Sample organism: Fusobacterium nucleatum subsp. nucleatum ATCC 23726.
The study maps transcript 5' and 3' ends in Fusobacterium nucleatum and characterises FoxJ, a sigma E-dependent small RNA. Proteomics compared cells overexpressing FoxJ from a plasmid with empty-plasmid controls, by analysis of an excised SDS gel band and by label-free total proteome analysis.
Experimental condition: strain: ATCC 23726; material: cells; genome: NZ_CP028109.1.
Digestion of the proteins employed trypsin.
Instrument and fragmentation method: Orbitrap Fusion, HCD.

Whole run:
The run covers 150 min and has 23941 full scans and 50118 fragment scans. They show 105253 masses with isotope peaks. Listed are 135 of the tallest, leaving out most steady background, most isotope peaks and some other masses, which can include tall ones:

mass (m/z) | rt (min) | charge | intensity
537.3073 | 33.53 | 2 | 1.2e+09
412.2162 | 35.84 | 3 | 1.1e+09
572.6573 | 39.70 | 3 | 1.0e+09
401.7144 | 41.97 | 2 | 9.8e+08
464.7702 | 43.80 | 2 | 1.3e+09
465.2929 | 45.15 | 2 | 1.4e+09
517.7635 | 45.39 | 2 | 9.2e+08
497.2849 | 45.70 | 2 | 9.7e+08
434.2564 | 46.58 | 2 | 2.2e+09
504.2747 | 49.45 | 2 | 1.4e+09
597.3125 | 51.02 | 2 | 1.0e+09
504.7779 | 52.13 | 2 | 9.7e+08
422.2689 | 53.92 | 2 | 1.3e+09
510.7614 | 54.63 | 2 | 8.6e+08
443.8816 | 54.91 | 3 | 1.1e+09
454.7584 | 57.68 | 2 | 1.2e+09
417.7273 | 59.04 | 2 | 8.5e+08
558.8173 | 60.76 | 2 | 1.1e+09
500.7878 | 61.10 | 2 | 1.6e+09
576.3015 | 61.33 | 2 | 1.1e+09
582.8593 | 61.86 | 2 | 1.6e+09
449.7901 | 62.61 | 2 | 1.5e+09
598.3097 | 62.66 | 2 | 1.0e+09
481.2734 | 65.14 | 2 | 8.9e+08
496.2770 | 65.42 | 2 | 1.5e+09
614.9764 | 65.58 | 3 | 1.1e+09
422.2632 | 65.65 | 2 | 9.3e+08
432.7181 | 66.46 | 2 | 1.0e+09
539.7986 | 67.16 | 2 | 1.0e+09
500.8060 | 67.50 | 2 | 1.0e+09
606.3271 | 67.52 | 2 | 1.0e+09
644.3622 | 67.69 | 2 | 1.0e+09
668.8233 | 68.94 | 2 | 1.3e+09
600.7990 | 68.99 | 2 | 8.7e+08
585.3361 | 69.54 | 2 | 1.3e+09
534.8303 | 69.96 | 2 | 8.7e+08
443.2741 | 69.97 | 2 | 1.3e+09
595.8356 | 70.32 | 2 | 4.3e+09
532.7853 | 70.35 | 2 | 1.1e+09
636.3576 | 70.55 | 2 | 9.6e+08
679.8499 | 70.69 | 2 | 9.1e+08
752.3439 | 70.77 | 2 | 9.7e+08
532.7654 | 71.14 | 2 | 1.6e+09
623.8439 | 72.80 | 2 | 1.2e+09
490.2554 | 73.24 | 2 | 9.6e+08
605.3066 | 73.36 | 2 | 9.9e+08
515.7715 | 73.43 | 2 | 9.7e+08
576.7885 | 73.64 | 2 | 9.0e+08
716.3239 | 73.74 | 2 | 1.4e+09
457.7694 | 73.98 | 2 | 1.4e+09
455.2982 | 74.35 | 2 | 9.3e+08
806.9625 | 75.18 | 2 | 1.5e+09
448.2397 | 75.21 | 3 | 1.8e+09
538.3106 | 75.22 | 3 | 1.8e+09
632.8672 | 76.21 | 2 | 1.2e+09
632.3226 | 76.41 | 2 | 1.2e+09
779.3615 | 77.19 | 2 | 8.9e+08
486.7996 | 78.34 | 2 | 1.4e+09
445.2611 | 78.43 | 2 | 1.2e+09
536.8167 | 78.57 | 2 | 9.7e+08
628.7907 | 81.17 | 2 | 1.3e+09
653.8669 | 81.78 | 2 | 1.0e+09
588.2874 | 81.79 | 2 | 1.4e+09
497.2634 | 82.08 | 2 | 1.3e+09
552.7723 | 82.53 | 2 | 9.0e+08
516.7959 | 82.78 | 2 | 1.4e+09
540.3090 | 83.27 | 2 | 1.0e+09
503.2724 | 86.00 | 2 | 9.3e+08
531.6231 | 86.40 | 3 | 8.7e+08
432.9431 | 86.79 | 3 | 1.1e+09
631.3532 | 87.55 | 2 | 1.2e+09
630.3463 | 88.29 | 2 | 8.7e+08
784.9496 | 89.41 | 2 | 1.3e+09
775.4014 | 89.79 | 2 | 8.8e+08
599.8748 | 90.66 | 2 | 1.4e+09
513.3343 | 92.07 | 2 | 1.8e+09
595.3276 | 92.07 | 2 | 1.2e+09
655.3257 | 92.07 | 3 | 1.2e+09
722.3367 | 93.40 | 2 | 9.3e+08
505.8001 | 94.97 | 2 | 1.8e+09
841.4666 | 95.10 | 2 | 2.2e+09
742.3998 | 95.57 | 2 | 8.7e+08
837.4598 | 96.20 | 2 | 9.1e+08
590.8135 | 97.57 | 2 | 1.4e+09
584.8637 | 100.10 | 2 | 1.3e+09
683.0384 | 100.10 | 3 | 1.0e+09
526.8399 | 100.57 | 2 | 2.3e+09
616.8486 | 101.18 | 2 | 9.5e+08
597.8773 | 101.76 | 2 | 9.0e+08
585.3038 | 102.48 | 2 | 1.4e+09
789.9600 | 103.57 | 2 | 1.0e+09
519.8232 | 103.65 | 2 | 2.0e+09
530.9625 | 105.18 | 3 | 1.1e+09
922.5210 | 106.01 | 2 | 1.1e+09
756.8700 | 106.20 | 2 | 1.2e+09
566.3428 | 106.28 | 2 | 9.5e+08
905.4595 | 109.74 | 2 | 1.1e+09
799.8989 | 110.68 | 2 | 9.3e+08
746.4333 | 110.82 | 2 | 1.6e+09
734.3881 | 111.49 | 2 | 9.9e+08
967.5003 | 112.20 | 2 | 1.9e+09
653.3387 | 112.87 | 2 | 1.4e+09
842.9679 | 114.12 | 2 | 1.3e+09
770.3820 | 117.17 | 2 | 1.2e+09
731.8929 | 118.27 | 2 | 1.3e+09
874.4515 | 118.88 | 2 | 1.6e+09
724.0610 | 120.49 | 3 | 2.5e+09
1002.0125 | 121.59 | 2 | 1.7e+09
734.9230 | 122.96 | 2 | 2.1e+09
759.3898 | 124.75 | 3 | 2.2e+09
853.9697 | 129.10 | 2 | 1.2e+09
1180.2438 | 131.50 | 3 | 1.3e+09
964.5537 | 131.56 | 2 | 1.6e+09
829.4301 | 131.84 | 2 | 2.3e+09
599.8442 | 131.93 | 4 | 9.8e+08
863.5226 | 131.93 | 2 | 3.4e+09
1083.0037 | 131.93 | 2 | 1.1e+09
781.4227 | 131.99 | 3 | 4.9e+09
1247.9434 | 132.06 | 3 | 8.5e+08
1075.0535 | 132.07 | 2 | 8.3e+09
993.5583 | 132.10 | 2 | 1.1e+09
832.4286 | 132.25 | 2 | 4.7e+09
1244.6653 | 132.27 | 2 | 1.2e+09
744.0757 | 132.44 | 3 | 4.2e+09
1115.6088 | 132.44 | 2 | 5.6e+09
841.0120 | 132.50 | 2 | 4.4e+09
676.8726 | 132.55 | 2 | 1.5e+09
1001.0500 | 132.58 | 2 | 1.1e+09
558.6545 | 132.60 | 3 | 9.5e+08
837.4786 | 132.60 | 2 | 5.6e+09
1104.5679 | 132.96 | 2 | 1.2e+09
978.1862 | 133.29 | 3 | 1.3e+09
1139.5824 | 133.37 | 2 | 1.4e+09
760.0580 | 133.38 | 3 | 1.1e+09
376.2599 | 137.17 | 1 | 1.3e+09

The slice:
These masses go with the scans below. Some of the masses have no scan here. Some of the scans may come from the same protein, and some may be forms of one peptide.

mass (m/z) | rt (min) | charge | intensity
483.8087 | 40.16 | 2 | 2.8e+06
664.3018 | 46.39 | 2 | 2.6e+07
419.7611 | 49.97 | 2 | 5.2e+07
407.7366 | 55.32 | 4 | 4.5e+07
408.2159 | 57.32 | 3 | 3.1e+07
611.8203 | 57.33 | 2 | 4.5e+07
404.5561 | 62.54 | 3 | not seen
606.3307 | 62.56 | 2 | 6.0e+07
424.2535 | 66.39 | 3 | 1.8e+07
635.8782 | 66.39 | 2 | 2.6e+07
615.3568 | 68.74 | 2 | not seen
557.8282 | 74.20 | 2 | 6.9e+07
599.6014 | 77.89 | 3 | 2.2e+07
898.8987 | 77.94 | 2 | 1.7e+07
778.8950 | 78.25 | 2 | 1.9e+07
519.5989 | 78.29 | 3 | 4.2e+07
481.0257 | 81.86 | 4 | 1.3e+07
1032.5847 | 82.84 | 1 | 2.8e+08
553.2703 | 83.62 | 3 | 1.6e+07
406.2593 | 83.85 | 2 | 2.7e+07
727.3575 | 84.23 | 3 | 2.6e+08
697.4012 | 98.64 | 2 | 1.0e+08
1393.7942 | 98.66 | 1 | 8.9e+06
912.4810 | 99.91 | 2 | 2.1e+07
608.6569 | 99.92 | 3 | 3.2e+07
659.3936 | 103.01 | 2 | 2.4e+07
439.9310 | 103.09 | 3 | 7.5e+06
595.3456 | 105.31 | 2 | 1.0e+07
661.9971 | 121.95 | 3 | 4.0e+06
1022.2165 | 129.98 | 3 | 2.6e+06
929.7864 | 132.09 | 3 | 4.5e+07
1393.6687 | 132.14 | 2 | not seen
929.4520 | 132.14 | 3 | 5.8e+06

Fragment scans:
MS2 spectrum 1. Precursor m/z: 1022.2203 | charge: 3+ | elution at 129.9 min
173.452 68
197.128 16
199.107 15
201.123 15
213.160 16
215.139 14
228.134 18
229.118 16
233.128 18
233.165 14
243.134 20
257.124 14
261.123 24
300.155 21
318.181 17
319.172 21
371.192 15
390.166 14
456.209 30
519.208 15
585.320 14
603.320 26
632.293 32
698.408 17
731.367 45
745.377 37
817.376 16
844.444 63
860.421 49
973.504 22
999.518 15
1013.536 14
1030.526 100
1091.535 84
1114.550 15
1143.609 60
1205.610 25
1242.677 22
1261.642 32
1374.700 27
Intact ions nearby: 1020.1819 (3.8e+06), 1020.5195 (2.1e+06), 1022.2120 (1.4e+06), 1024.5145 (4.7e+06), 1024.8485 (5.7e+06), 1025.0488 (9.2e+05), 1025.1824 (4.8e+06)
Peptide call: KVEDIIKDPYVLEFLGLPENTNFLEK with an M+1 precursor
Est. probability: 0.60
Other contenders: none of these - 0.40
Peak labels:
y9: 1091.535
y11: 1261.642
y12: 1374.700
b6: 698.408
y17++: 1013.536
b5: 585.320

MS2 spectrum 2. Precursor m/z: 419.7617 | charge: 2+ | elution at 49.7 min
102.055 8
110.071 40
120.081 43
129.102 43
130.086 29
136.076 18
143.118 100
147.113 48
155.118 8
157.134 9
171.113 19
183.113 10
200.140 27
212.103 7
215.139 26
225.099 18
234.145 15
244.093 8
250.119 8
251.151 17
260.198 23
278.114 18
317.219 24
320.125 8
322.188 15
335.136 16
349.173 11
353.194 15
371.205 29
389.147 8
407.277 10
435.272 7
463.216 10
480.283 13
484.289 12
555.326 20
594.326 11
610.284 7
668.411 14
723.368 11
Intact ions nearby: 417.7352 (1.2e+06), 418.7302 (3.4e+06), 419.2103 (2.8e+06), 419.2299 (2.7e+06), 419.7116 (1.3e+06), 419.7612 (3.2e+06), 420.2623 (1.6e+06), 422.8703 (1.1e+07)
Peptide call: GILALHSK
Est. probability: 0.99
Other contenders: none close
Peak labels:
a2: 143.118
y1: 147.113
y1-H2O: 129.102
immonium H: 110.071
y3: 371.205
y1-NH3: 130.086
y5: 555.326
b2: 171.113
internal HS: 225.099
internal LH: 251.151
internal ALH: 322.188
y3-H2O: 353.194
y2: 234.145
y6: 668.411
y4: 484.289
internal LALH: 435.272

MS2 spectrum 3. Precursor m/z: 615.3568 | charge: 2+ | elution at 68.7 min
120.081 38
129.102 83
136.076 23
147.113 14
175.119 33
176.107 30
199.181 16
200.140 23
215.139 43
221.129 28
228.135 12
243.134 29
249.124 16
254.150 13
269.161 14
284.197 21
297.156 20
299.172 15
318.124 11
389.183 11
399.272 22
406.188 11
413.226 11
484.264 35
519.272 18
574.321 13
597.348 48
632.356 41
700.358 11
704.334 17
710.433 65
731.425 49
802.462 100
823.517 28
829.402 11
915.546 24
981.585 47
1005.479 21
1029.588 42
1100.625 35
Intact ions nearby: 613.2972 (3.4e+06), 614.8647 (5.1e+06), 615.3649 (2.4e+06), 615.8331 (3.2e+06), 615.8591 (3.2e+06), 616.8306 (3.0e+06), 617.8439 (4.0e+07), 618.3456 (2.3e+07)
Peptide call: FTGTILIAHTR
Est. probability: 0.99
Other contenders: none close
Peak labels:
y6: 710.433
y5: 597.348
y9: 981.585
immonium F: 120.081
y4: 484.264
y1: 175.119
y7: 823.517
a2: 221.129
b2: 249.124
b4-H2O: 389.183
y3: 413.226
Probable second peptide in the scan: KANIAVIIAC[Carbamidomethyl]R, 2+, precursor 614.86. Ions: b2 200.140, y3 406.188, y4 519.272, y5 632.356, y6 731.425, y7 802.462, y8 915.546, y9 1029.588, y10 1100.625

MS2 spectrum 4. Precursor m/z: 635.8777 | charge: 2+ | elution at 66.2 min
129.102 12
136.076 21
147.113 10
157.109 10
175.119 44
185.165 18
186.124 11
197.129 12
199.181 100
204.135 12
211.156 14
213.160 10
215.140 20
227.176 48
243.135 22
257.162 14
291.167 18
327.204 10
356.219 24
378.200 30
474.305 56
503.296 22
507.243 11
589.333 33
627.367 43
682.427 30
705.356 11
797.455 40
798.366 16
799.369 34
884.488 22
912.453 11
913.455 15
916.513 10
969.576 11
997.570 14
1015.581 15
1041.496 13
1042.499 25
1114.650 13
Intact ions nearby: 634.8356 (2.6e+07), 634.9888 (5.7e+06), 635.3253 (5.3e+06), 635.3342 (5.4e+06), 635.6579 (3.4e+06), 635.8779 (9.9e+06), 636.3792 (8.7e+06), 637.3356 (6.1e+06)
Peptide call: RVVVIDDSIVR
Est. probability: 0.99
Other contenders: none close
Peak labels:
y4: 474.305
y1: 175.119
prec-NH3++: 627.367
b7: 797.455
y5: 589.333
b6: 682.427
b8: 884.488
y9: 1015.581
y2-NH3: 257.162
b9: 997.570
y10: 1114.650
a9: 969.576
y1-H2O: 157.109
y8: 916.513

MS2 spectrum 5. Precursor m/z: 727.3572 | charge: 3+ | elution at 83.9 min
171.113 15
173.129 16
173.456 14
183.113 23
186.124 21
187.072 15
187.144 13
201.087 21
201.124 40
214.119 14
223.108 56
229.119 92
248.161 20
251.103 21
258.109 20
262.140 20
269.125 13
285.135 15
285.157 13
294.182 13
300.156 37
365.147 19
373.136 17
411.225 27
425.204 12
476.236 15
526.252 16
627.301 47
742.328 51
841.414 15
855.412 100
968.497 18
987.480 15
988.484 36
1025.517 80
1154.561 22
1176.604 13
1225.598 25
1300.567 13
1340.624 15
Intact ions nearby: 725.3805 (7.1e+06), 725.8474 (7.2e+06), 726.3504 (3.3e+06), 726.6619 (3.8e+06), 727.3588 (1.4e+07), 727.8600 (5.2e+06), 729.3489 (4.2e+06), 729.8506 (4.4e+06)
Peptide call: LGLNVFHVDEENSHIDVDK
Est. probability: 0.90
Other contenders: none close
Peak labels:
y2: 262.140
b2: 171.113
y4: 476.236
y11: 1300.567

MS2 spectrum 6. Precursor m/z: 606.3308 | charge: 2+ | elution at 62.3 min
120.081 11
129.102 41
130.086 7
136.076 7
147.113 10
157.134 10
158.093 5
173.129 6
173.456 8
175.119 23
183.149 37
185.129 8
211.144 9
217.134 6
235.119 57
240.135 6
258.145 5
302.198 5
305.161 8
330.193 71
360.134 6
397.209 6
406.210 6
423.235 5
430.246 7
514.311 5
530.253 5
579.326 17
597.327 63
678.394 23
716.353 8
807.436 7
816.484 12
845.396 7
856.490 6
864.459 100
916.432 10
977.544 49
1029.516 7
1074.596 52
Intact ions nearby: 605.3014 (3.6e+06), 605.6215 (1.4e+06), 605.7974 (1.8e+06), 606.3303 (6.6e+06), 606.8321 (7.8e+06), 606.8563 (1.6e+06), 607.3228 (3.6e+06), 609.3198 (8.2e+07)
Peptide call: HPIGEVGVTFR
Est. probability: 0.99
Other contenders: none close
Peak labels:
y8: 864.459
b3-H2O: 330.193
prec-H2O++: 597.327
b2: 235.119
y10: 1074.596
y9: 977.544
internal PI-CO: 183.149
y6: 678.394
y1: 175.119
y5: 579.326
immonium F: 120.081
internal PI: 211.144
y2-NH3: 305.161
y7: 807.436
internal GVT-H2O: 240.135
y3-NH3: 406.210
internal PIGE: 397.209
internal GVT: 258.145
y3: 423.235
y1-NH3: 158.093
Probable second peptide in the scan: AILAESVSMHR, 2+, precursor 607.32. Ions: b2 185.129, y4 530.253, y6 716.353, y7 845.396, y8 916.432, y9 1029.516

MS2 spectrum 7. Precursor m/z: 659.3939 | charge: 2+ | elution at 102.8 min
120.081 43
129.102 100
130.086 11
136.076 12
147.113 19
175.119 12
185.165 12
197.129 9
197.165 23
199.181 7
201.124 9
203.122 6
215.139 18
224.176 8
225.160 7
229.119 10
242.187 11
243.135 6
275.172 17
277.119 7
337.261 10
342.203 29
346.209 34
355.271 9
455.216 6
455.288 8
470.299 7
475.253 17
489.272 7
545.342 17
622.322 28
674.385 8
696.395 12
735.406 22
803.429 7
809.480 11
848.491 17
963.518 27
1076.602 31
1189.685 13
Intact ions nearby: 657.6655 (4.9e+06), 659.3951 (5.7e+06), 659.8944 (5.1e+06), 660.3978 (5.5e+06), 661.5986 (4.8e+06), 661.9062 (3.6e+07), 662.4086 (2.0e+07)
Peptide call: KLIDILFEAGAK
Est. probability: 0.99
Other contenders: none close
Peak labels:
y1-H2O: 129.102
immonium F: 120.081
y4: 346.209
y10: 1076.602
internal LID: 342.203
y6: 622.322
y9: 963.518
y7: 735.406
y1: 147.113
y3: 275.172
y5: 475.253
y8: 848.491
y11: 1189.685
y1-NH3: 130.086
b2: 242.187
internal ID: 229.119
b3-H2O: 337.261
y2-NH3: 201.124
b3: 355.271
b2-H2O: 224.176
internal LIDI: 455.288
internal FE: 277.119
b2-NH3: 225.160
b4: 470.299
internal DILF: 489.272

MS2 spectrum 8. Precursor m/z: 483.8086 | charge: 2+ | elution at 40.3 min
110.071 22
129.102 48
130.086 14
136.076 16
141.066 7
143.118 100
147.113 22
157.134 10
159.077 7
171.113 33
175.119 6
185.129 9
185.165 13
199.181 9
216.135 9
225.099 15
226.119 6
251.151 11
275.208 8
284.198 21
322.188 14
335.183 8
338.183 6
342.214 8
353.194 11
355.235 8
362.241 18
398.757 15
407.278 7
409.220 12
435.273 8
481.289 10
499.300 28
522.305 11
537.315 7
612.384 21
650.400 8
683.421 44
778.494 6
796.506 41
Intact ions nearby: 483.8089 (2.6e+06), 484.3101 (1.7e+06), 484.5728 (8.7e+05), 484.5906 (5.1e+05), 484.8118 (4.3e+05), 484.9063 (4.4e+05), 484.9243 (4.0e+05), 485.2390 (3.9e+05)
Compared with scan 2, the neutral mass is about 128.09 Da heavier. Recurring here: that scan's b2 and y1. Shifted by that mass: scan 2's y2 to 362.241 (y3 here), y3 to 499.300 (y4 here), y4 to 612.384 (y5 here), y5 to 683.421 (y6 here), y6 to 796.506 (y7 here).
Peptide call: GILALHSKK
Est. probability: 0.99
Other contenders: none close
Peak labels:
a2: 143.118
y1-H2O: 129.102
y6: 683.421
y7: 796.506
b2: 171.113
y4: 499.300
y1: 147.113
immonium H: 110.071
b3: 284.198
y5: 612.384
y3: 362.241
internal HS: 225.099
y7++: 398.757
internal ALH: 322.188
y1-NH3: 130.086
internal ALHS: 409.220
internal LH: 251.151
internal HSK: 353.194
y4-H2O: 481.289
internal LA-CO: 157.134
internal SK: 216.135
internal LA: 185.129
internal LALH: 435.273
y6++: 342.214
internal HSK-H2O: 335.183
b4: 355.235
y2: 275.208
y7-H2O: 778.494
internal LHS: 338.183

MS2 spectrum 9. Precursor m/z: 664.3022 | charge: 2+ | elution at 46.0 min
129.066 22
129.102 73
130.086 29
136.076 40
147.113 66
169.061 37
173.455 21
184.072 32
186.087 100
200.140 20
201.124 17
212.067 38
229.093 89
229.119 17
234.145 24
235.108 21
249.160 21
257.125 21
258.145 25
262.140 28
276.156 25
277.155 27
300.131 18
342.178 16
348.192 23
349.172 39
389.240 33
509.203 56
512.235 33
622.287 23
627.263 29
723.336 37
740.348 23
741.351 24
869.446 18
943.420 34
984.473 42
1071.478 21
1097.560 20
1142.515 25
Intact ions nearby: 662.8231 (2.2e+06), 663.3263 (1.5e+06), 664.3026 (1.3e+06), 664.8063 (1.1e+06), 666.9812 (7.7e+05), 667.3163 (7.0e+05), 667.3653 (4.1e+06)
Peptide call: GQAGAGYTIC[Carbamidomethyl]DSK
Est. probability: 0.99
Other contenders: none close
Peak labels:
b2: 186.087
y1-H2O: 129.102
y1: 147.113
y4: 509.203
immonium Y: 136.076
y3: 349.172
b2-NH3: 169.061
y6: 723.336
y8: 943.420
y1-NH3: 130.086
y11: 1142.515
y2: 234.145
y5: 622.287
internal AG: 129.066
b3: 257.125
y10: 1071.478
Probable second peptide in the scan: NNIDKIDYSDK, 2+, precursor 662.82. Ions: b2 229.093, y2 262.140, b3 342.178, y4 512.235, y5 627.263, y6 740.348

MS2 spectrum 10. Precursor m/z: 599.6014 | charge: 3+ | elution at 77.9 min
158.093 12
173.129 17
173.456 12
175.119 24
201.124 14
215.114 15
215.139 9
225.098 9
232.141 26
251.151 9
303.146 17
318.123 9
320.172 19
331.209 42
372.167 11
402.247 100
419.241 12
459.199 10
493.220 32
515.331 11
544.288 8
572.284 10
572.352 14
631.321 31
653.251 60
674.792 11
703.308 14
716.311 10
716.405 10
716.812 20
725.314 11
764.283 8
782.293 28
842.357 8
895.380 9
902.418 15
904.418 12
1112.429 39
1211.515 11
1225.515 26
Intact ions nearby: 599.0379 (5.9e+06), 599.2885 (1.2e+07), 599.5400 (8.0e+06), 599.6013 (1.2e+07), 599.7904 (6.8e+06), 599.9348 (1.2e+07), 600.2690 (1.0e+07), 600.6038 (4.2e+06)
Peptide call: LSFSHLGC[Carbamidomethyl]LEC[Carbamidomethyl]GTC[Carbamidomethyl]R
Est. probability: 0.99
Other contenders: none close
Peak labels:
y5: 653.251
y9: 1112.429
y4: 493.220
y6: 782.293
y10: 1225.515
y1: 175.119
a2: 173.129
b8: 902.418
b2: 201.124
y1-NH3: 158.093
internal FSH: 372.167
b5: 572.284
internal SFSH: 459.199
internal SH: 225.098
y2-NH3: 318.123
internal HL: 251.151
y7: 895.380
a5: 544.288
y6-H2O: 764.283
y14++: 842.357

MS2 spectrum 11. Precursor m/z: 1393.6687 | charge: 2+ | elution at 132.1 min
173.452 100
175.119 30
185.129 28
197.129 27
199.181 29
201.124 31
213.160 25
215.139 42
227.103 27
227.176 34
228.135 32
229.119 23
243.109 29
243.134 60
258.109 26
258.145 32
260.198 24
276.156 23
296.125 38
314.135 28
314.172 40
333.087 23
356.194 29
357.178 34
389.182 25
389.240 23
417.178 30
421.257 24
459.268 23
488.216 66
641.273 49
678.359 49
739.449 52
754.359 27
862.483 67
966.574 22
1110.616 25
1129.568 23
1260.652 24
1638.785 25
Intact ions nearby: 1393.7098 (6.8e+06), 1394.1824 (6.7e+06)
Peptide call: IVENDMYVLASETC[Carbamidomethyl]ALDAIGAEFVR
Est. probability: 0.90
Other contenders: none close
Peak labels:
y8: 862.483
y6: 678.359
y1: 175.119
y15: 1638.785
b2: 213.160
y3: 421.257

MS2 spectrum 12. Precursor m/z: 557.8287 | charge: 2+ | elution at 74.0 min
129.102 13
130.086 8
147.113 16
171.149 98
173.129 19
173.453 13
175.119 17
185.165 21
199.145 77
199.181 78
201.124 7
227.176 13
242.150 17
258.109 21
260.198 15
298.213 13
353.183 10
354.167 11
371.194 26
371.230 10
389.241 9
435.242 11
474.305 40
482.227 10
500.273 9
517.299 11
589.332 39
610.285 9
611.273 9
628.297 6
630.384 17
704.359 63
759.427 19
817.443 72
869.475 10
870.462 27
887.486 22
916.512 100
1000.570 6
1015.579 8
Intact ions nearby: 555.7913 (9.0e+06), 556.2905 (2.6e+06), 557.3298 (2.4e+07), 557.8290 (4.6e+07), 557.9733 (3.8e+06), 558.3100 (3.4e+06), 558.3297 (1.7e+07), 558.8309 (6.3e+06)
Compared with scan 4, this peptide measures about 156.10 Da lighter. Recurring here: that scan's y1, y4, y5, y8 and y9.
Peptide call: VVVIDDSIVR
Est. probability: 0.99
Other contenders: none close
Peak labels:
y8: 916.512
a2: 171.149
b2: 199.145
y7: 817.443
y6: 704.359
y4: 474.305
y5: 589.332
internal SI-CO: 173.129
y1: 175.119
b3: 298.213
y9: 1015.579
internal SI: 201.124
Probable second peptide in the scan: IIQELQELK, 2+, precursor 557.33. Ions: y1 147.113, b2 227.176, y2 260.198, y3 389.241, y4 517.299, y5 630.384, y6 759.427, y7 887.486, y8 1000.570

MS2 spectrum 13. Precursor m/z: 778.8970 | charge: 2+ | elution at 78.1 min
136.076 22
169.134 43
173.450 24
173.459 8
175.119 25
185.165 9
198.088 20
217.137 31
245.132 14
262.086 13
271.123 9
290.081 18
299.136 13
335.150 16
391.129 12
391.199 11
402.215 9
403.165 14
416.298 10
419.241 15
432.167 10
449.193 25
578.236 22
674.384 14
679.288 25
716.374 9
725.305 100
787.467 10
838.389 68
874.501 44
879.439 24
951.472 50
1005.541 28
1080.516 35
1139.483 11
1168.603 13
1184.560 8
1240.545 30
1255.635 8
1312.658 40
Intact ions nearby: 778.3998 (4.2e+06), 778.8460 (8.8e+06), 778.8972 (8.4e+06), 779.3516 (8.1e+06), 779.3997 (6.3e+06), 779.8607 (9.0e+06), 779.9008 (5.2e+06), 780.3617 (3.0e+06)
Peptide call: LMGSYMSIEEIRK
Est. probability: 0.95
Other contenders: none close
Peak labels:
y7: 874.501
y11: 1312.658
a2: 217.137
y8: 1005.541
immonium Y: 136.076
y5: 674.384
b2: 245.132
y9: 1168.603
y3: 416.298
y6: 787.467
y10: 1255.635
Probable second peptide in the scan: GSATC[Carbamidomethyl]ELIFENC[Carbamidomethyl]R, 2+, precursor 778.85. Ions: y1 175.119, y2 335.150, y3 449.193, y4 578.236, y5 725.305, y6 838.389, y7 951.472, y8 1080.516, y9 1240.545

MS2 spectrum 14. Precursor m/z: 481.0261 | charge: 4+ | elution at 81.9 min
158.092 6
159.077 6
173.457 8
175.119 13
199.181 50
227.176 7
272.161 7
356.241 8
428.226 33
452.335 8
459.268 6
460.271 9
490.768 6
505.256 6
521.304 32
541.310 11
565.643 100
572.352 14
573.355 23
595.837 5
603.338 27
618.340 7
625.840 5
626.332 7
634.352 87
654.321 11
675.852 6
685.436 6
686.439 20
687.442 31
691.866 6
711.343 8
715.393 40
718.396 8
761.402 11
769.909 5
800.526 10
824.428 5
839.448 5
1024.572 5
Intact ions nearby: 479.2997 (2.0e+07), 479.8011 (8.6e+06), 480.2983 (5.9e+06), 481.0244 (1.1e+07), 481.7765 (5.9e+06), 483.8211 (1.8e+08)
Peptide call: LIGVRDPEGLRPLC[Carbamidomethyl]LGR
Est. probability: 0.99
Other contenders: none close
Peak labels:
y15+++: 565.643
y11++: 634.352
a2: 199.181
y6: 715.393
internal GVRD: 428.226
y9++: 521.304
y16+++: 603.338
y1: 175.119
y13-NH3++: 761.402
b2: 227.176
y5: 618.340
y4: 505.256
y1-NH3: 158.092
y12++: 691.866
y11-NH3++: 625.840
y15-NH3++: 839.448
y9-NH3: 1024.572
y13++: 769.909

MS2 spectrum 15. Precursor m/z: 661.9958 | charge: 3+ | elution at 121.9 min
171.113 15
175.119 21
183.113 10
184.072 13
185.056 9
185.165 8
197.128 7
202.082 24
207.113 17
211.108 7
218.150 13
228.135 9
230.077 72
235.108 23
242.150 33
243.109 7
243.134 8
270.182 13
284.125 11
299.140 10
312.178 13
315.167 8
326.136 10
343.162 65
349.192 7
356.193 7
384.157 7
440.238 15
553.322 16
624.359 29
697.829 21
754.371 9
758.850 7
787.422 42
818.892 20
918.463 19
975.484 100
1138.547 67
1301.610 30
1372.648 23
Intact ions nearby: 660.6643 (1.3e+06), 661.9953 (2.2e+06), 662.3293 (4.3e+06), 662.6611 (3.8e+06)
Peptide call: NDLVGIAYYGMYALQHR
Est. probability: 0.99
Other contenders: none close
Peak labels:
y8: 975.484
b2: 230.077
y9: 1138.547
b3: 343.162
y6: 787.422
internal LQ: 242.150
y10: 1301.610
y5: 624.359
a2: 202.082
y11: 1372.648
internal AY: 235.108
y1: 175.119
y7: 918.463
internal AY-CO: 207.113
y4: 553.322
internal GI: 171.113
y3: 440.238
internal LVG: 270.182
y2: 312.178
b3-NH3: 326.136
a3: 315.167
internal YYG: 384.157

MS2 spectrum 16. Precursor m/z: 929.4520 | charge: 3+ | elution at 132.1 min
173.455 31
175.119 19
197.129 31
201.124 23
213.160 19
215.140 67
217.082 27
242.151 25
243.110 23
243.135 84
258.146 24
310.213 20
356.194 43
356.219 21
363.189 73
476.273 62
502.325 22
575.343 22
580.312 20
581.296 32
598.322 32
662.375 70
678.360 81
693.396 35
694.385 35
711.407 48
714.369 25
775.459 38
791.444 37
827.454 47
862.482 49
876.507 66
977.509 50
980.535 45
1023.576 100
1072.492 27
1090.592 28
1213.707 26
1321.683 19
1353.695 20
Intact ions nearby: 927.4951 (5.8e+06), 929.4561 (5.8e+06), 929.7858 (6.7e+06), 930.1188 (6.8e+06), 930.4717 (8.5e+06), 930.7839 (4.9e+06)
The same neutral mass as scan 11, at another charge and at about the same time. The peaks in common include that scan's b2, y1, y6 and y8.
Peptide call: IVENDMYVLASETC[Carbamidomethyl]ALDAIGAEFVR
Est. probability: 0.90
Other contenders: none close
Peak labels:
y6: 678.360
y9: 977.509
y8: 862.482
y7: 791.444
y10: 1090.592
y1: 175.119
b2: 213.160

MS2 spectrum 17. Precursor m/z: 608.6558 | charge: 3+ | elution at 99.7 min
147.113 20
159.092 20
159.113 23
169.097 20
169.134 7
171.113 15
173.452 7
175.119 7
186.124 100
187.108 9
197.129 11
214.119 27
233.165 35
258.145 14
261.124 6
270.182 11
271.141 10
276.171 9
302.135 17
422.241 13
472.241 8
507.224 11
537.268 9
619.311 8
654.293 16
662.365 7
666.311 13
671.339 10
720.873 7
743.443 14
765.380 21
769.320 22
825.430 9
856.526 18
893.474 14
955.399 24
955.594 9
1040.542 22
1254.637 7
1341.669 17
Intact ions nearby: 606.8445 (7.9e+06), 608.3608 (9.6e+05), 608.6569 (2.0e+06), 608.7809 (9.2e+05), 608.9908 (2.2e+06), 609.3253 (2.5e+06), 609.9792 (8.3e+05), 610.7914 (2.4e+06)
Peptide call: NVGLVSDVFKVEDFQK
Est. probability: 0.99
Other contenders: none close
Peak labels:
a2: 186.124
b2: 214.119
internal VS-CO: 159.113
y8: 1040.542
y6: 765.380
internal VS-H2O: 169.097
y1: 147.113
internal VSD: 302.135
y11: 1341.669
internal GL: 171.113
y7: 893.474
y2-NH3: 258.145
y5: 666.311
y3: 422.241
internal VGL: 270.182
b3: 271.141
y11++: 671.339
y4: 537.268
internal FK: 276.171
internal VS: 187.108
y10-NH3++: 619.311
internal KVED: 472.241
y12++: 720.873
y10: 1254.637

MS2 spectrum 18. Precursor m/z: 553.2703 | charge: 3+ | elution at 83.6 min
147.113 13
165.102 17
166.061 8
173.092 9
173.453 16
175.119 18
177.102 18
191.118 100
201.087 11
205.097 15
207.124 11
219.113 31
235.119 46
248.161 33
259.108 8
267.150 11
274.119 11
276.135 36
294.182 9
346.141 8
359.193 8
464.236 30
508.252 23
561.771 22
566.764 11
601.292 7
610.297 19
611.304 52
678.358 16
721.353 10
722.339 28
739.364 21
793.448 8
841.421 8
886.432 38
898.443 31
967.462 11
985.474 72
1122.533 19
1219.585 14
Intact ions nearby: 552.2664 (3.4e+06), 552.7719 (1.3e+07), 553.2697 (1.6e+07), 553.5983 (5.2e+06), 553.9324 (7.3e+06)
Peptide call: TYIAPDEFNFTPSR
Est. probability: 0.35
Other contenders: none of these - 0.65
Peak labels:
y1: 175.119
y6: 721.353
Probable second peptide in the scan: FGSFPHSGYGLGFER, 3+, precursor 553.26. Ions: b2 205.097, y4 508.252, y6 678.358, y7 841.421, y8 898.443, y9 985.474, y10 1122.533, y11 1219.585

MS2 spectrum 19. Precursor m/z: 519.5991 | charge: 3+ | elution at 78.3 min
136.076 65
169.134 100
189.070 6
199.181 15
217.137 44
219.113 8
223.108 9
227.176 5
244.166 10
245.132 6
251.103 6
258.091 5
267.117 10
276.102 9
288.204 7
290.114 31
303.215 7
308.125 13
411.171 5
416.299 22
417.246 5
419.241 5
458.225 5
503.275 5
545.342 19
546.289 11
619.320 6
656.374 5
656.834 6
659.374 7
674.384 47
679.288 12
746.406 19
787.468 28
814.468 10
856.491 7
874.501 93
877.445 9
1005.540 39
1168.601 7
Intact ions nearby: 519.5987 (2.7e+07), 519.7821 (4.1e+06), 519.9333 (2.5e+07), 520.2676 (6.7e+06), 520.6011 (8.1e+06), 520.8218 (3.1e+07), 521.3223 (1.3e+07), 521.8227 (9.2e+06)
The same neutral mass as scan 13, at another charge and at about the same time. Recurring here: that scan's b2, y3, y5, y6, y7, y8 and y9.
Peptide call: LMGSYMSIEEIRK
Est. probability: 0.98
Other contenders: none close
Peak labels:
y7: 874.501
immonium Y: 136.076
y5: 674.384
a2: 217.137
y8: 1005.540
internal GSY-H2O: 290.114
y6: 787.468
y3: 416.299
y4: 545.342
internal GSY: 308.125
internal SY-CO: 223.108
internal MGS: 276.102
y9: 1168.601
y2: 303.215
y7-H2O: 856.491
y10-H2O++: 619.320
internal SY: 251.103
b2: 245.132
y11++: 656.834
internal MG: 189.070
y5-H2O: 656.374
internal MGS-H2O: 258.091
y8++: 503.275

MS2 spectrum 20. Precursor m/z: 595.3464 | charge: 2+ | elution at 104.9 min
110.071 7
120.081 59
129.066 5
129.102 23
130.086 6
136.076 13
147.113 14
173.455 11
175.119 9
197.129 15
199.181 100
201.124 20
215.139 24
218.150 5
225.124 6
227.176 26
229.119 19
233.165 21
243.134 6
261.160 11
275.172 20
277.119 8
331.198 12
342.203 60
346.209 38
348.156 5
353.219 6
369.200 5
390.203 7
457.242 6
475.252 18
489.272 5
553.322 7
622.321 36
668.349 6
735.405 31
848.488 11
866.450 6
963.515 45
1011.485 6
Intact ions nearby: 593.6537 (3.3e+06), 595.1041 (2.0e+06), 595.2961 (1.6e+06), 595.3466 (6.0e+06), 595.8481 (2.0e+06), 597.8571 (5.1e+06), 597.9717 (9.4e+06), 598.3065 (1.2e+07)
Compared with scan 7, this peptide measures about 128.10 Da lighter. Shared peaks include scan 7's y1, y3, y4, y5, y6, y7, y8 and y9. Moved by the same mass: scan 7's b3 to 227.176 (b2 here), b4 to 342.203 (b3 here).
Peptide call: LIDILFEAGAK
Est. probability: 0.99
Other contenders: none close
Peak labels:
a2: 199.181
b3: 342.203
immonium F: 120.081
y9: 963.515
y4: 346.209
y6: 622.321
y7: 735.405
b2: 227.176
y1-H2O: 129.102
internal LF-CO: 233.165
y2-NH3: 201.124
y3: 275.172
internal ID: 229.119
y5: 475.252
y1: 147.113
internal LF: 261.160
y8: 848.488
internal FE: 277.119
internal LFE: 390.203
y1-NH3: 130.086
y5-H2O: 457.242
internal DILF: 489.272
y2: 218.150
internal AG: 129.066
internal FEA: 348.156

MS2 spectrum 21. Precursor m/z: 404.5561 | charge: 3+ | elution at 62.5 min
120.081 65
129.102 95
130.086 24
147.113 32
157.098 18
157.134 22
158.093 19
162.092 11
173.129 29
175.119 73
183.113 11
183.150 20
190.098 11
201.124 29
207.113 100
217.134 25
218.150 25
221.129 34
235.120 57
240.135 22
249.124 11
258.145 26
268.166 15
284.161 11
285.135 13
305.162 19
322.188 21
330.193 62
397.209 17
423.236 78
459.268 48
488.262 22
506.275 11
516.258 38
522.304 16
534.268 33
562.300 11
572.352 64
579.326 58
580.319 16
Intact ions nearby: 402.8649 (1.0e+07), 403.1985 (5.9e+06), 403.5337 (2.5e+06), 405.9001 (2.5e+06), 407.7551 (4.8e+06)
Same neutral mass as scan 6, at another charge and at about the same time. Recurring here: that scan's b2, y1, y3 and y5.
Peptide call: HPIGEVGVTFR
Est. probability: 0.99
Other contenders: none close
Peak labels:
internal VG-CO: 129.102
y3: 423.236
y1: 175.119
immonium F: 120.081
b3-H2O: 330.193
y5: 579.326
b2: 235.120
b5-H2O: 516.258
internal TF-CO: 221.129
b5: 534.268
internal VT: 201.124
internal VT-CO: 173.129
internal GVT: 258.145
internal GVT-H2O: 240.135
y2: 322.188
y1-NH3: 158.093
y2-NH3: 305.162
internal VG: 157.098
internal PIGE: 397.209
y4: 522.304
internal PIG: 268.166
a5: 506.275
internal TF: 249.124
internal VT-H2O: 183.113
y5-NH3: 562.300

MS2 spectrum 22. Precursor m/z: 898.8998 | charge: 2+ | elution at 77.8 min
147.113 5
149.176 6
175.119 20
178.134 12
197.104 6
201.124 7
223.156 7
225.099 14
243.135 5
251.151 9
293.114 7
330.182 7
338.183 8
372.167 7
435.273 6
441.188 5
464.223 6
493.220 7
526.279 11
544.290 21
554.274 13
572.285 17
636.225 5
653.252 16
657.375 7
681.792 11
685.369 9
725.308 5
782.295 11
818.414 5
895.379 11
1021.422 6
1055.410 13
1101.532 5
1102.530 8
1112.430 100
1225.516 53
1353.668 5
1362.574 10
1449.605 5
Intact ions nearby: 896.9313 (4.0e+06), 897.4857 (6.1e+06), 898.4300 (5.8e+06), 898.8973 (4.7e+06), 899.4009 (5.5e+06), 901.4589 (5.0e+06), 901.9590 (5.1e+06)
The same neutral mass as scan 10, in a different charge state and at about the same time. Shared peaks include scan 10's b5, y1, y4, y5, y6, y7, y9 and y10.
Peptide call: LSFSHLGC[Carbamidomethyl]LEC[Carbamidomethyl]GTC[Carbamidomethyl]R
Est. probability: 0.99
Other contenders: none close
Peak labels:
y9: 1112.430
y10: 1225.516
a5: 544.290
y1: 175.119
b5: 572.285
y5: 653.252
internal SH: 225.099
b5-H2O: 554.274
y8: 1055.410
y11++: 681.792
y6: 782.295
y7: 895.379
y11: 1362.574
internal HL: 251.151
b6: 685.369
internal SHL: 338.183
internal HL-CO: 223.156
a6: 657.375
internal FSH: 372.167
b2: 201.124
y4: 493.220
b3-H2O: 330.182
internal SH-CO: 197.104
y12: 1449.605
y12++: 725.308
internal LE: 243.135
y5-NH3: 636.225

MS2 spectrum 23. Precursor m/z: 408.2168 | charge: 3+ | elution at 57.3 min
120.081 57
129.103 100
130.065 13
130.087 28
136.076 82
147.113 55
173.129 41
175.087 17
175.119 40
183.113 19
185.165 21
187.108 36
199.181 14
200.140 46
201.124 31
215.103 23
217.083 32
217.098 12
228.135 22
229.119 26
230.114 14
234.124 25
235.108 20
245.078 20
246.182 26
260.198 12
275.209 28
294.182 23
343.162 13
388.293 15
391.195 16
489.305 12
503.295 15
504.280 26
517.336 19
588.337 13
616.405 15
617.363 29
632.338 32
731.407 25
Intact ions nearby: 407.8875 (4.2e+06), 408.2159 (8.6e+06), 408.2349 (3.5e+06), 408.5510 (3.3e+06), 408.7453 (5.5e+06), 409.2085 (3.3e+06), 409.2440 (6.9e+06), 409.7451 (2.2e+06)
Peptide call: NFTDEVEIKK
Est. probability: 0.99
Other contenders: none close
Peak labels:
y1-H2O: 129.103
immonium F: 120.081
y1: 147.113
y2: 275.209
y1-NH3: 130.087
a2: 234.124
y4: 517.336
y3: 388.293
y5: 616.405

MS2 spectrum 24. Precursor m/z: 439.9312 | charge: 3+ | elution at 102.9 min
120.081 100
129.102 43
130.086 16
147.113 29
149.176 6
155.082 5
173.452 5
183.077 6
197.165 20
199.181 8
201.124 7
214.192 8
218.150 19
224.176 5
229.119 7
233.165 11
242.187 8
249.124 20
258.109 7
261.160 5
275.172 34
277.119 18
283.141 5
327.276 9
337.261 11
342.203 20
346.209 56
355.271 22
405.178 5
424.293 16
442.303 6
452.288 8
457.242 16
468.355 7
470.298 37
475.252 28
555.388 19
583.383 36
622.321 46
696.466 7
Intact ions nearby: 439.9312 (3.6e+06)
Same neutral mass as scan 7, in a different charge state and at about the same time. The peaks in common include that scan's b2, b3, b4, y1, y3, y4, y5 and y6.
Peptide call: KLIDILFEAGAK
Est. probability: 0.99
Other contenders: none close
Peak labels:
immonium F: 120.081
y4: 346.209
y6: 622.321
y1-H2O: 129.102
b4: 470.298
b5: 583.383
y3: 275.172
y1: 147.113
y5: 475.252
b3: 355.271
internal LID: 342.203
internal FE-CO: 249.124
a5: 555.388
y2: 218.150
internal FE: 277.119
y5-H2O: 457.242
y1-NH3: 130.086
b3-H2O: 337.261
internal LF-CO: 233.165
a3: 327.276
b4-H2O: 452.288
b2: 242.187
a2: 214.192
b6: 696.466
y2-NH3: 201.124
internal ID: 229.119
internal EAG: 258.109
a4: 442.303
internal FEAG: 405.178
b2-H2O: 224.176
internal LF: 261.160

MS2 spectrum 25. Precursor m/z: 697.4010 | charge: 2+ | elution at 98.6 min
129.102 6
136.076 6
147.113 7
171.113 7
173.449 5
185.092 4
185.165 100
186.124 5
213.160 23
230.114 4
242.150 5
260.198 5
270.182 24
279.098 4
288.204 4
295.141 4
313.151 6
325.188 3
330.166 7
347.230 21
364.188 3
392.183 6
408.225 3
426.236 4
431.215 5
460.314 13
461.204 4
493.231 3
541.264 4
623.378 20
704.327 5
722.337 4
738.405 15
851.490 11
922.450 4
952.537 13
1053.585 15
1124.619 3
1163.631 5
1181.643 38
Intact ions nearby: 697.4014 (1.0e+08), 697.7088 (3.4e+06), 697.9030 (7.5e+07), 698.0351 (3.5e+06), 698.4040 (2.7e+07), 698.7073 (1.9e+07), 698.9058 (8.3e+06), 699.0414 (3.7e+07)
Peptide call: VIGATTLDYLSLK
Est. probability: 0.99
Other contenders: none close
Peak labels:
a2: 185.165
y11: 1181.643
b3: 270.182
b2: 213.160
y3: 347.230
y5: 623.378
y6: 738.405
y9: 1053.585
y4: 460.314
y8: 952.537
y7: 851.490
y1: 147.113
internal TLD: 330.166
internal IG: 171.113
immonium Y: 136.076
y1-H2O: 129.102
internal LDY: 392.183
y11-H2O: 1163.631
y2: 260.198
internal TTLD: 431.215
internal IGA: 242.150
internal DY: 279.098
internal GAT: 230.114
internal YLS: 364.188
internal TLDY: 493.231
y10: 1124.619

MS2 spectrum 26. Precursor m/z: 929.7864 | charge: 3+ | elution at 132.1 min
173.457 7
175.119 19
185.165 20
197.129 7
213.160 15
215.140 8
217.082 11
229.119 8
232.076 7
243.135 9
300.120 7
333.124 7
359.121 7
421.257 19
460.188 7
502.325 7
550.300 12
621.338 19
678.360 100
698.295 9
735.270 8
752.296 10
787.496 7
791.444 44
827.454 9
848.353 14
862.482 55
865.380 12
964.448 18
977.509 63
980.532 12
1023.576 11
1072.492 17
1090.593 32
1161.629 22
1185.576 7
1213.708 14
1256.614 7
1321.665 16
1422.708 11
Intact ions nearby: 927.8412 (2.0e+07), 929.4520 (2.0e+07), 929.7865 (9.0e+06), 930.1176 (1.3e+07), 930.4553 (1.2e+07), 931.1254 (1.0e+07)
Peptide call: IVENDMYVLASETC[Carbamidomethyl]ALDAIGAEFVR with an M+1 precursor
Est. probability: 0.99
Other contenders: none close
Peak labels:
y6: 678.360
y9: 977.509
y8: 862.482
y7: 791.444
y10: 1090.593
y11: 1161.629
a2: 185.165
y5: 621.338
y3: 421.257
y1: 175.119
b8: 964.448
y12: 1321.665
b2: 213.160
b7-NH3: 848.353
y4: 550.300
b7: 865.380
internal SE: 217.082
y13: 1422.708
internal VE: 229.119
internal C[Carbamidomethyl]ALD: 460.188
internal C[Carbamidomethyl]A: 232.076
internal END: 359.121
internal TC[Carbamidomethyl]A: 333.124

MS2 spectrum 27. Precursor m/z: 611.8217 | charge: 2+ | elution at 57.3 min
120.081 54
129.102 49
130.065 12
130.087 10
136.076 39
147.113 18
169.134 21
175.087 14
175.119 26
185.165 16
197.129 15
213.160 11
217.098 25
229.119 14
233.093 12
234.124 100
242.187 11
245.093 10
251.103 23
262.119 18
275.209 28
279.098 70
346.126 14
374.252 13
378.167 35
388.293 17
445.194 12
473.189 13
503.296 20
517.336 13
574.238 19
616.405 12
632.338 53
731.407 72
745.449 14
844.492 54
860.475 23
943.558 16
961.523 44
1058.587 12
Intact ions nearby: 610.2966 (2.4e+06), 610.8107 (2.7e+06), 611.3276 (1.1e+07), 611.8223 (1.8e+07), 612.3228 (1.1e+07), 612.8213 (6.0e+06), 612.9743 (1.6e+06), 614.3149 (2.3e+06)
The same neutral mass as scan 23, at another charge and at about the same time. Recurring here: scan 23's y1, y2, y3, y4 and y5.
Peptide call: NFTDEVEIKK
Est. probability: 0.99
Other contenders: none close
Peak labels:
a2: 234.124
immonium F: 120.081
y1-H2O: 129.102
y8: 961.523
y2: 275.209
y7: 860.475
b2: 262.119
y1: 147.113
y3: 388.293
internal TDE: 346.126
y6: 745.449
y4: 517.336
internal DEVE: 473.189
y5: 616.405
internal TDEV: 445.194
y1-NH3: 130.087
b2-NH3: 245.093
Probable second peptide in the scan: YDVLVEEAKR, 2+, precursor 611.33. Ions: y1 175.119, b2 279.098, y3 374.252, b3 378.167, y4 503.296, y5 632.338, y6 731.407, y7 844.492, y8 943.558, y9 1058.587

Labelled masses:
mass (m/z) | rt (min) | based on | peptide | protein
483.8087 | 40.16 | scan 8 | GILALHSKK | purF
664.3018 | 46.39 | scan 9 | GQAGAGYTIC[Carbamidomethyl]DSK | purF
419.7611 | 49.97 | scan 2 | GILALHSK | purF
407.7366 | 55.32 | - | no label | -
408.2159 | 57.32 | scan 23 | NFTDEVEIKK | Ferredoxin family protein (D5REM3)
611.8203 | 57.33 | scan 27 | NFTDEVEIKK | Ferredoxin family protein (D5REM3)
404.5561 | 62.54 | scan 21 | HPIGEVGVTFR | Ferredoxin family protein (D5REM3)
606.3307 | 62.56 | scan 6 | HPIGEVGVTFR | Ferredoxin family protein (D5REM3)
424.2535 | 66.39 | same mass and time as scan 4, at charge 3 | RVVVIDDSIVR | purF
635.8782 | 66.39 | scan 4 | RVVVIDDSIVR | purF
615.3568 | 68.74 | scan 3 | FTGTILIAHTR | purF
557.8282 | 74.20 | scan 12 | VVVIDDSIVR | purF
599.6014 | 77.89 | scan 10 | LSFSHLGC[Carbamidomethyl]LEC[Carbamidomethyl]GTC[Carbamidomethyl]R | Ferredoxin family protein (D5REM3)
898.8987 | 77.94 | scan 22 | LSFSHLGC[Carbamidomethyl]LEC[Carbamidomethyl]GTC[Carbamidomethyl]R | Ferredoxin family protein (D5REM3)
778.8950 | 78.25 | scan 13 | LMGSYMSIEEIRK | purF
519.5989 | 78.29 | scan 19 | LMGSYMSIEEIRK | purF
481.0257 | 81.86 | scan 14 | LIGVRDPEGLRPLC[Carbamidomethyl]LGR | purF
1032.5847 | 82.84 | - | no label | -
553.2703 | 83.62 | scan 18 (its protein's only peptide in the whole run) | TYIAPDEFNFTPSR (only a guess) | ATP-binding protein (A0AAX3MA22), if the peptide is right (rests on one peptide)
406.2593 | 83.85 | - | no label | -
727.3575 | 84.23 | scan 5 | LGLNVFHVDEENSHIDVDK | Ferredoxin family protein (D5REM3)
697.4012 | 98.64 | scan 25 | VIGATTLDYLSLK | purF
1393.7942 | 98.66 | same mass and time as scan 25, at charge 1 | VIGATTLDYLSLK | purF
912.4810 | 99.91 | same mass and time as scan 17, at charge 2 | NVGLVSDVFKVEDFQK | purF
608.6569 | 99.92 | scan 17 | NVGLVSDVFKVEDFQK | purF
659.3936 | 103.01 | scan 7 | KLIDILFEAGAK | purF
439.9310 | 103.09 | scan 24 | KLIDILFEAGAK | purF
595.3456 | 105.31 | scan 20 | LIDILFEAGAK | purF
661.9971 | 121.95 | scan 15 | NDLVGIAYYGMYALQHR | purF
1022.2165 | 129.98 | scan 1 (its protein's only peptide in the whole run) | KVEDIIKDPYVLEFLGLPENTNFLEK with an M+1 precursor (uncertain) | DUF1016 domain-containing protein (D5RBA2), if the peptide is right (rests on one peptide)
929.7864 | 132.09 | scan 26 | IVENDMYVLASETC[Carbamidomethyl]ALDAIGAEFVR with an M+1 precursor | purF
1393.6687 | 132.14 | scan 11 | IVENDMYVLASETC[Carbamidomethyl]ALDAIGAEFVR | purF
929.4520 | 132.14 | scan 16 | IVENDMYVLASETC[Carbamidomethyl]ALDAIGAEFVR | purF

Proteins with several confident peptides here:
- Scans 2, 3, 4, 7, 8, 9, 11, 12, 13, 14, 15, 16, 17, 19, 20, 24, 25 and 26: 14 peptides of Amidophosphoribosyltransferase (purF, D5RA29). These scans cover residues 2-10, 13-42, 54-80, 175-216, 348-358, 364-375 and 402-427 of its 448 residues.
- Scans 5, 6, 10, 21, 22, 23 and 27: 4 peptides of Ferredoxin family protein (HMPREF0397_1658, D5REM3). These scans cover residues 10-38, 55-69 and 82-92 of its 94 residues.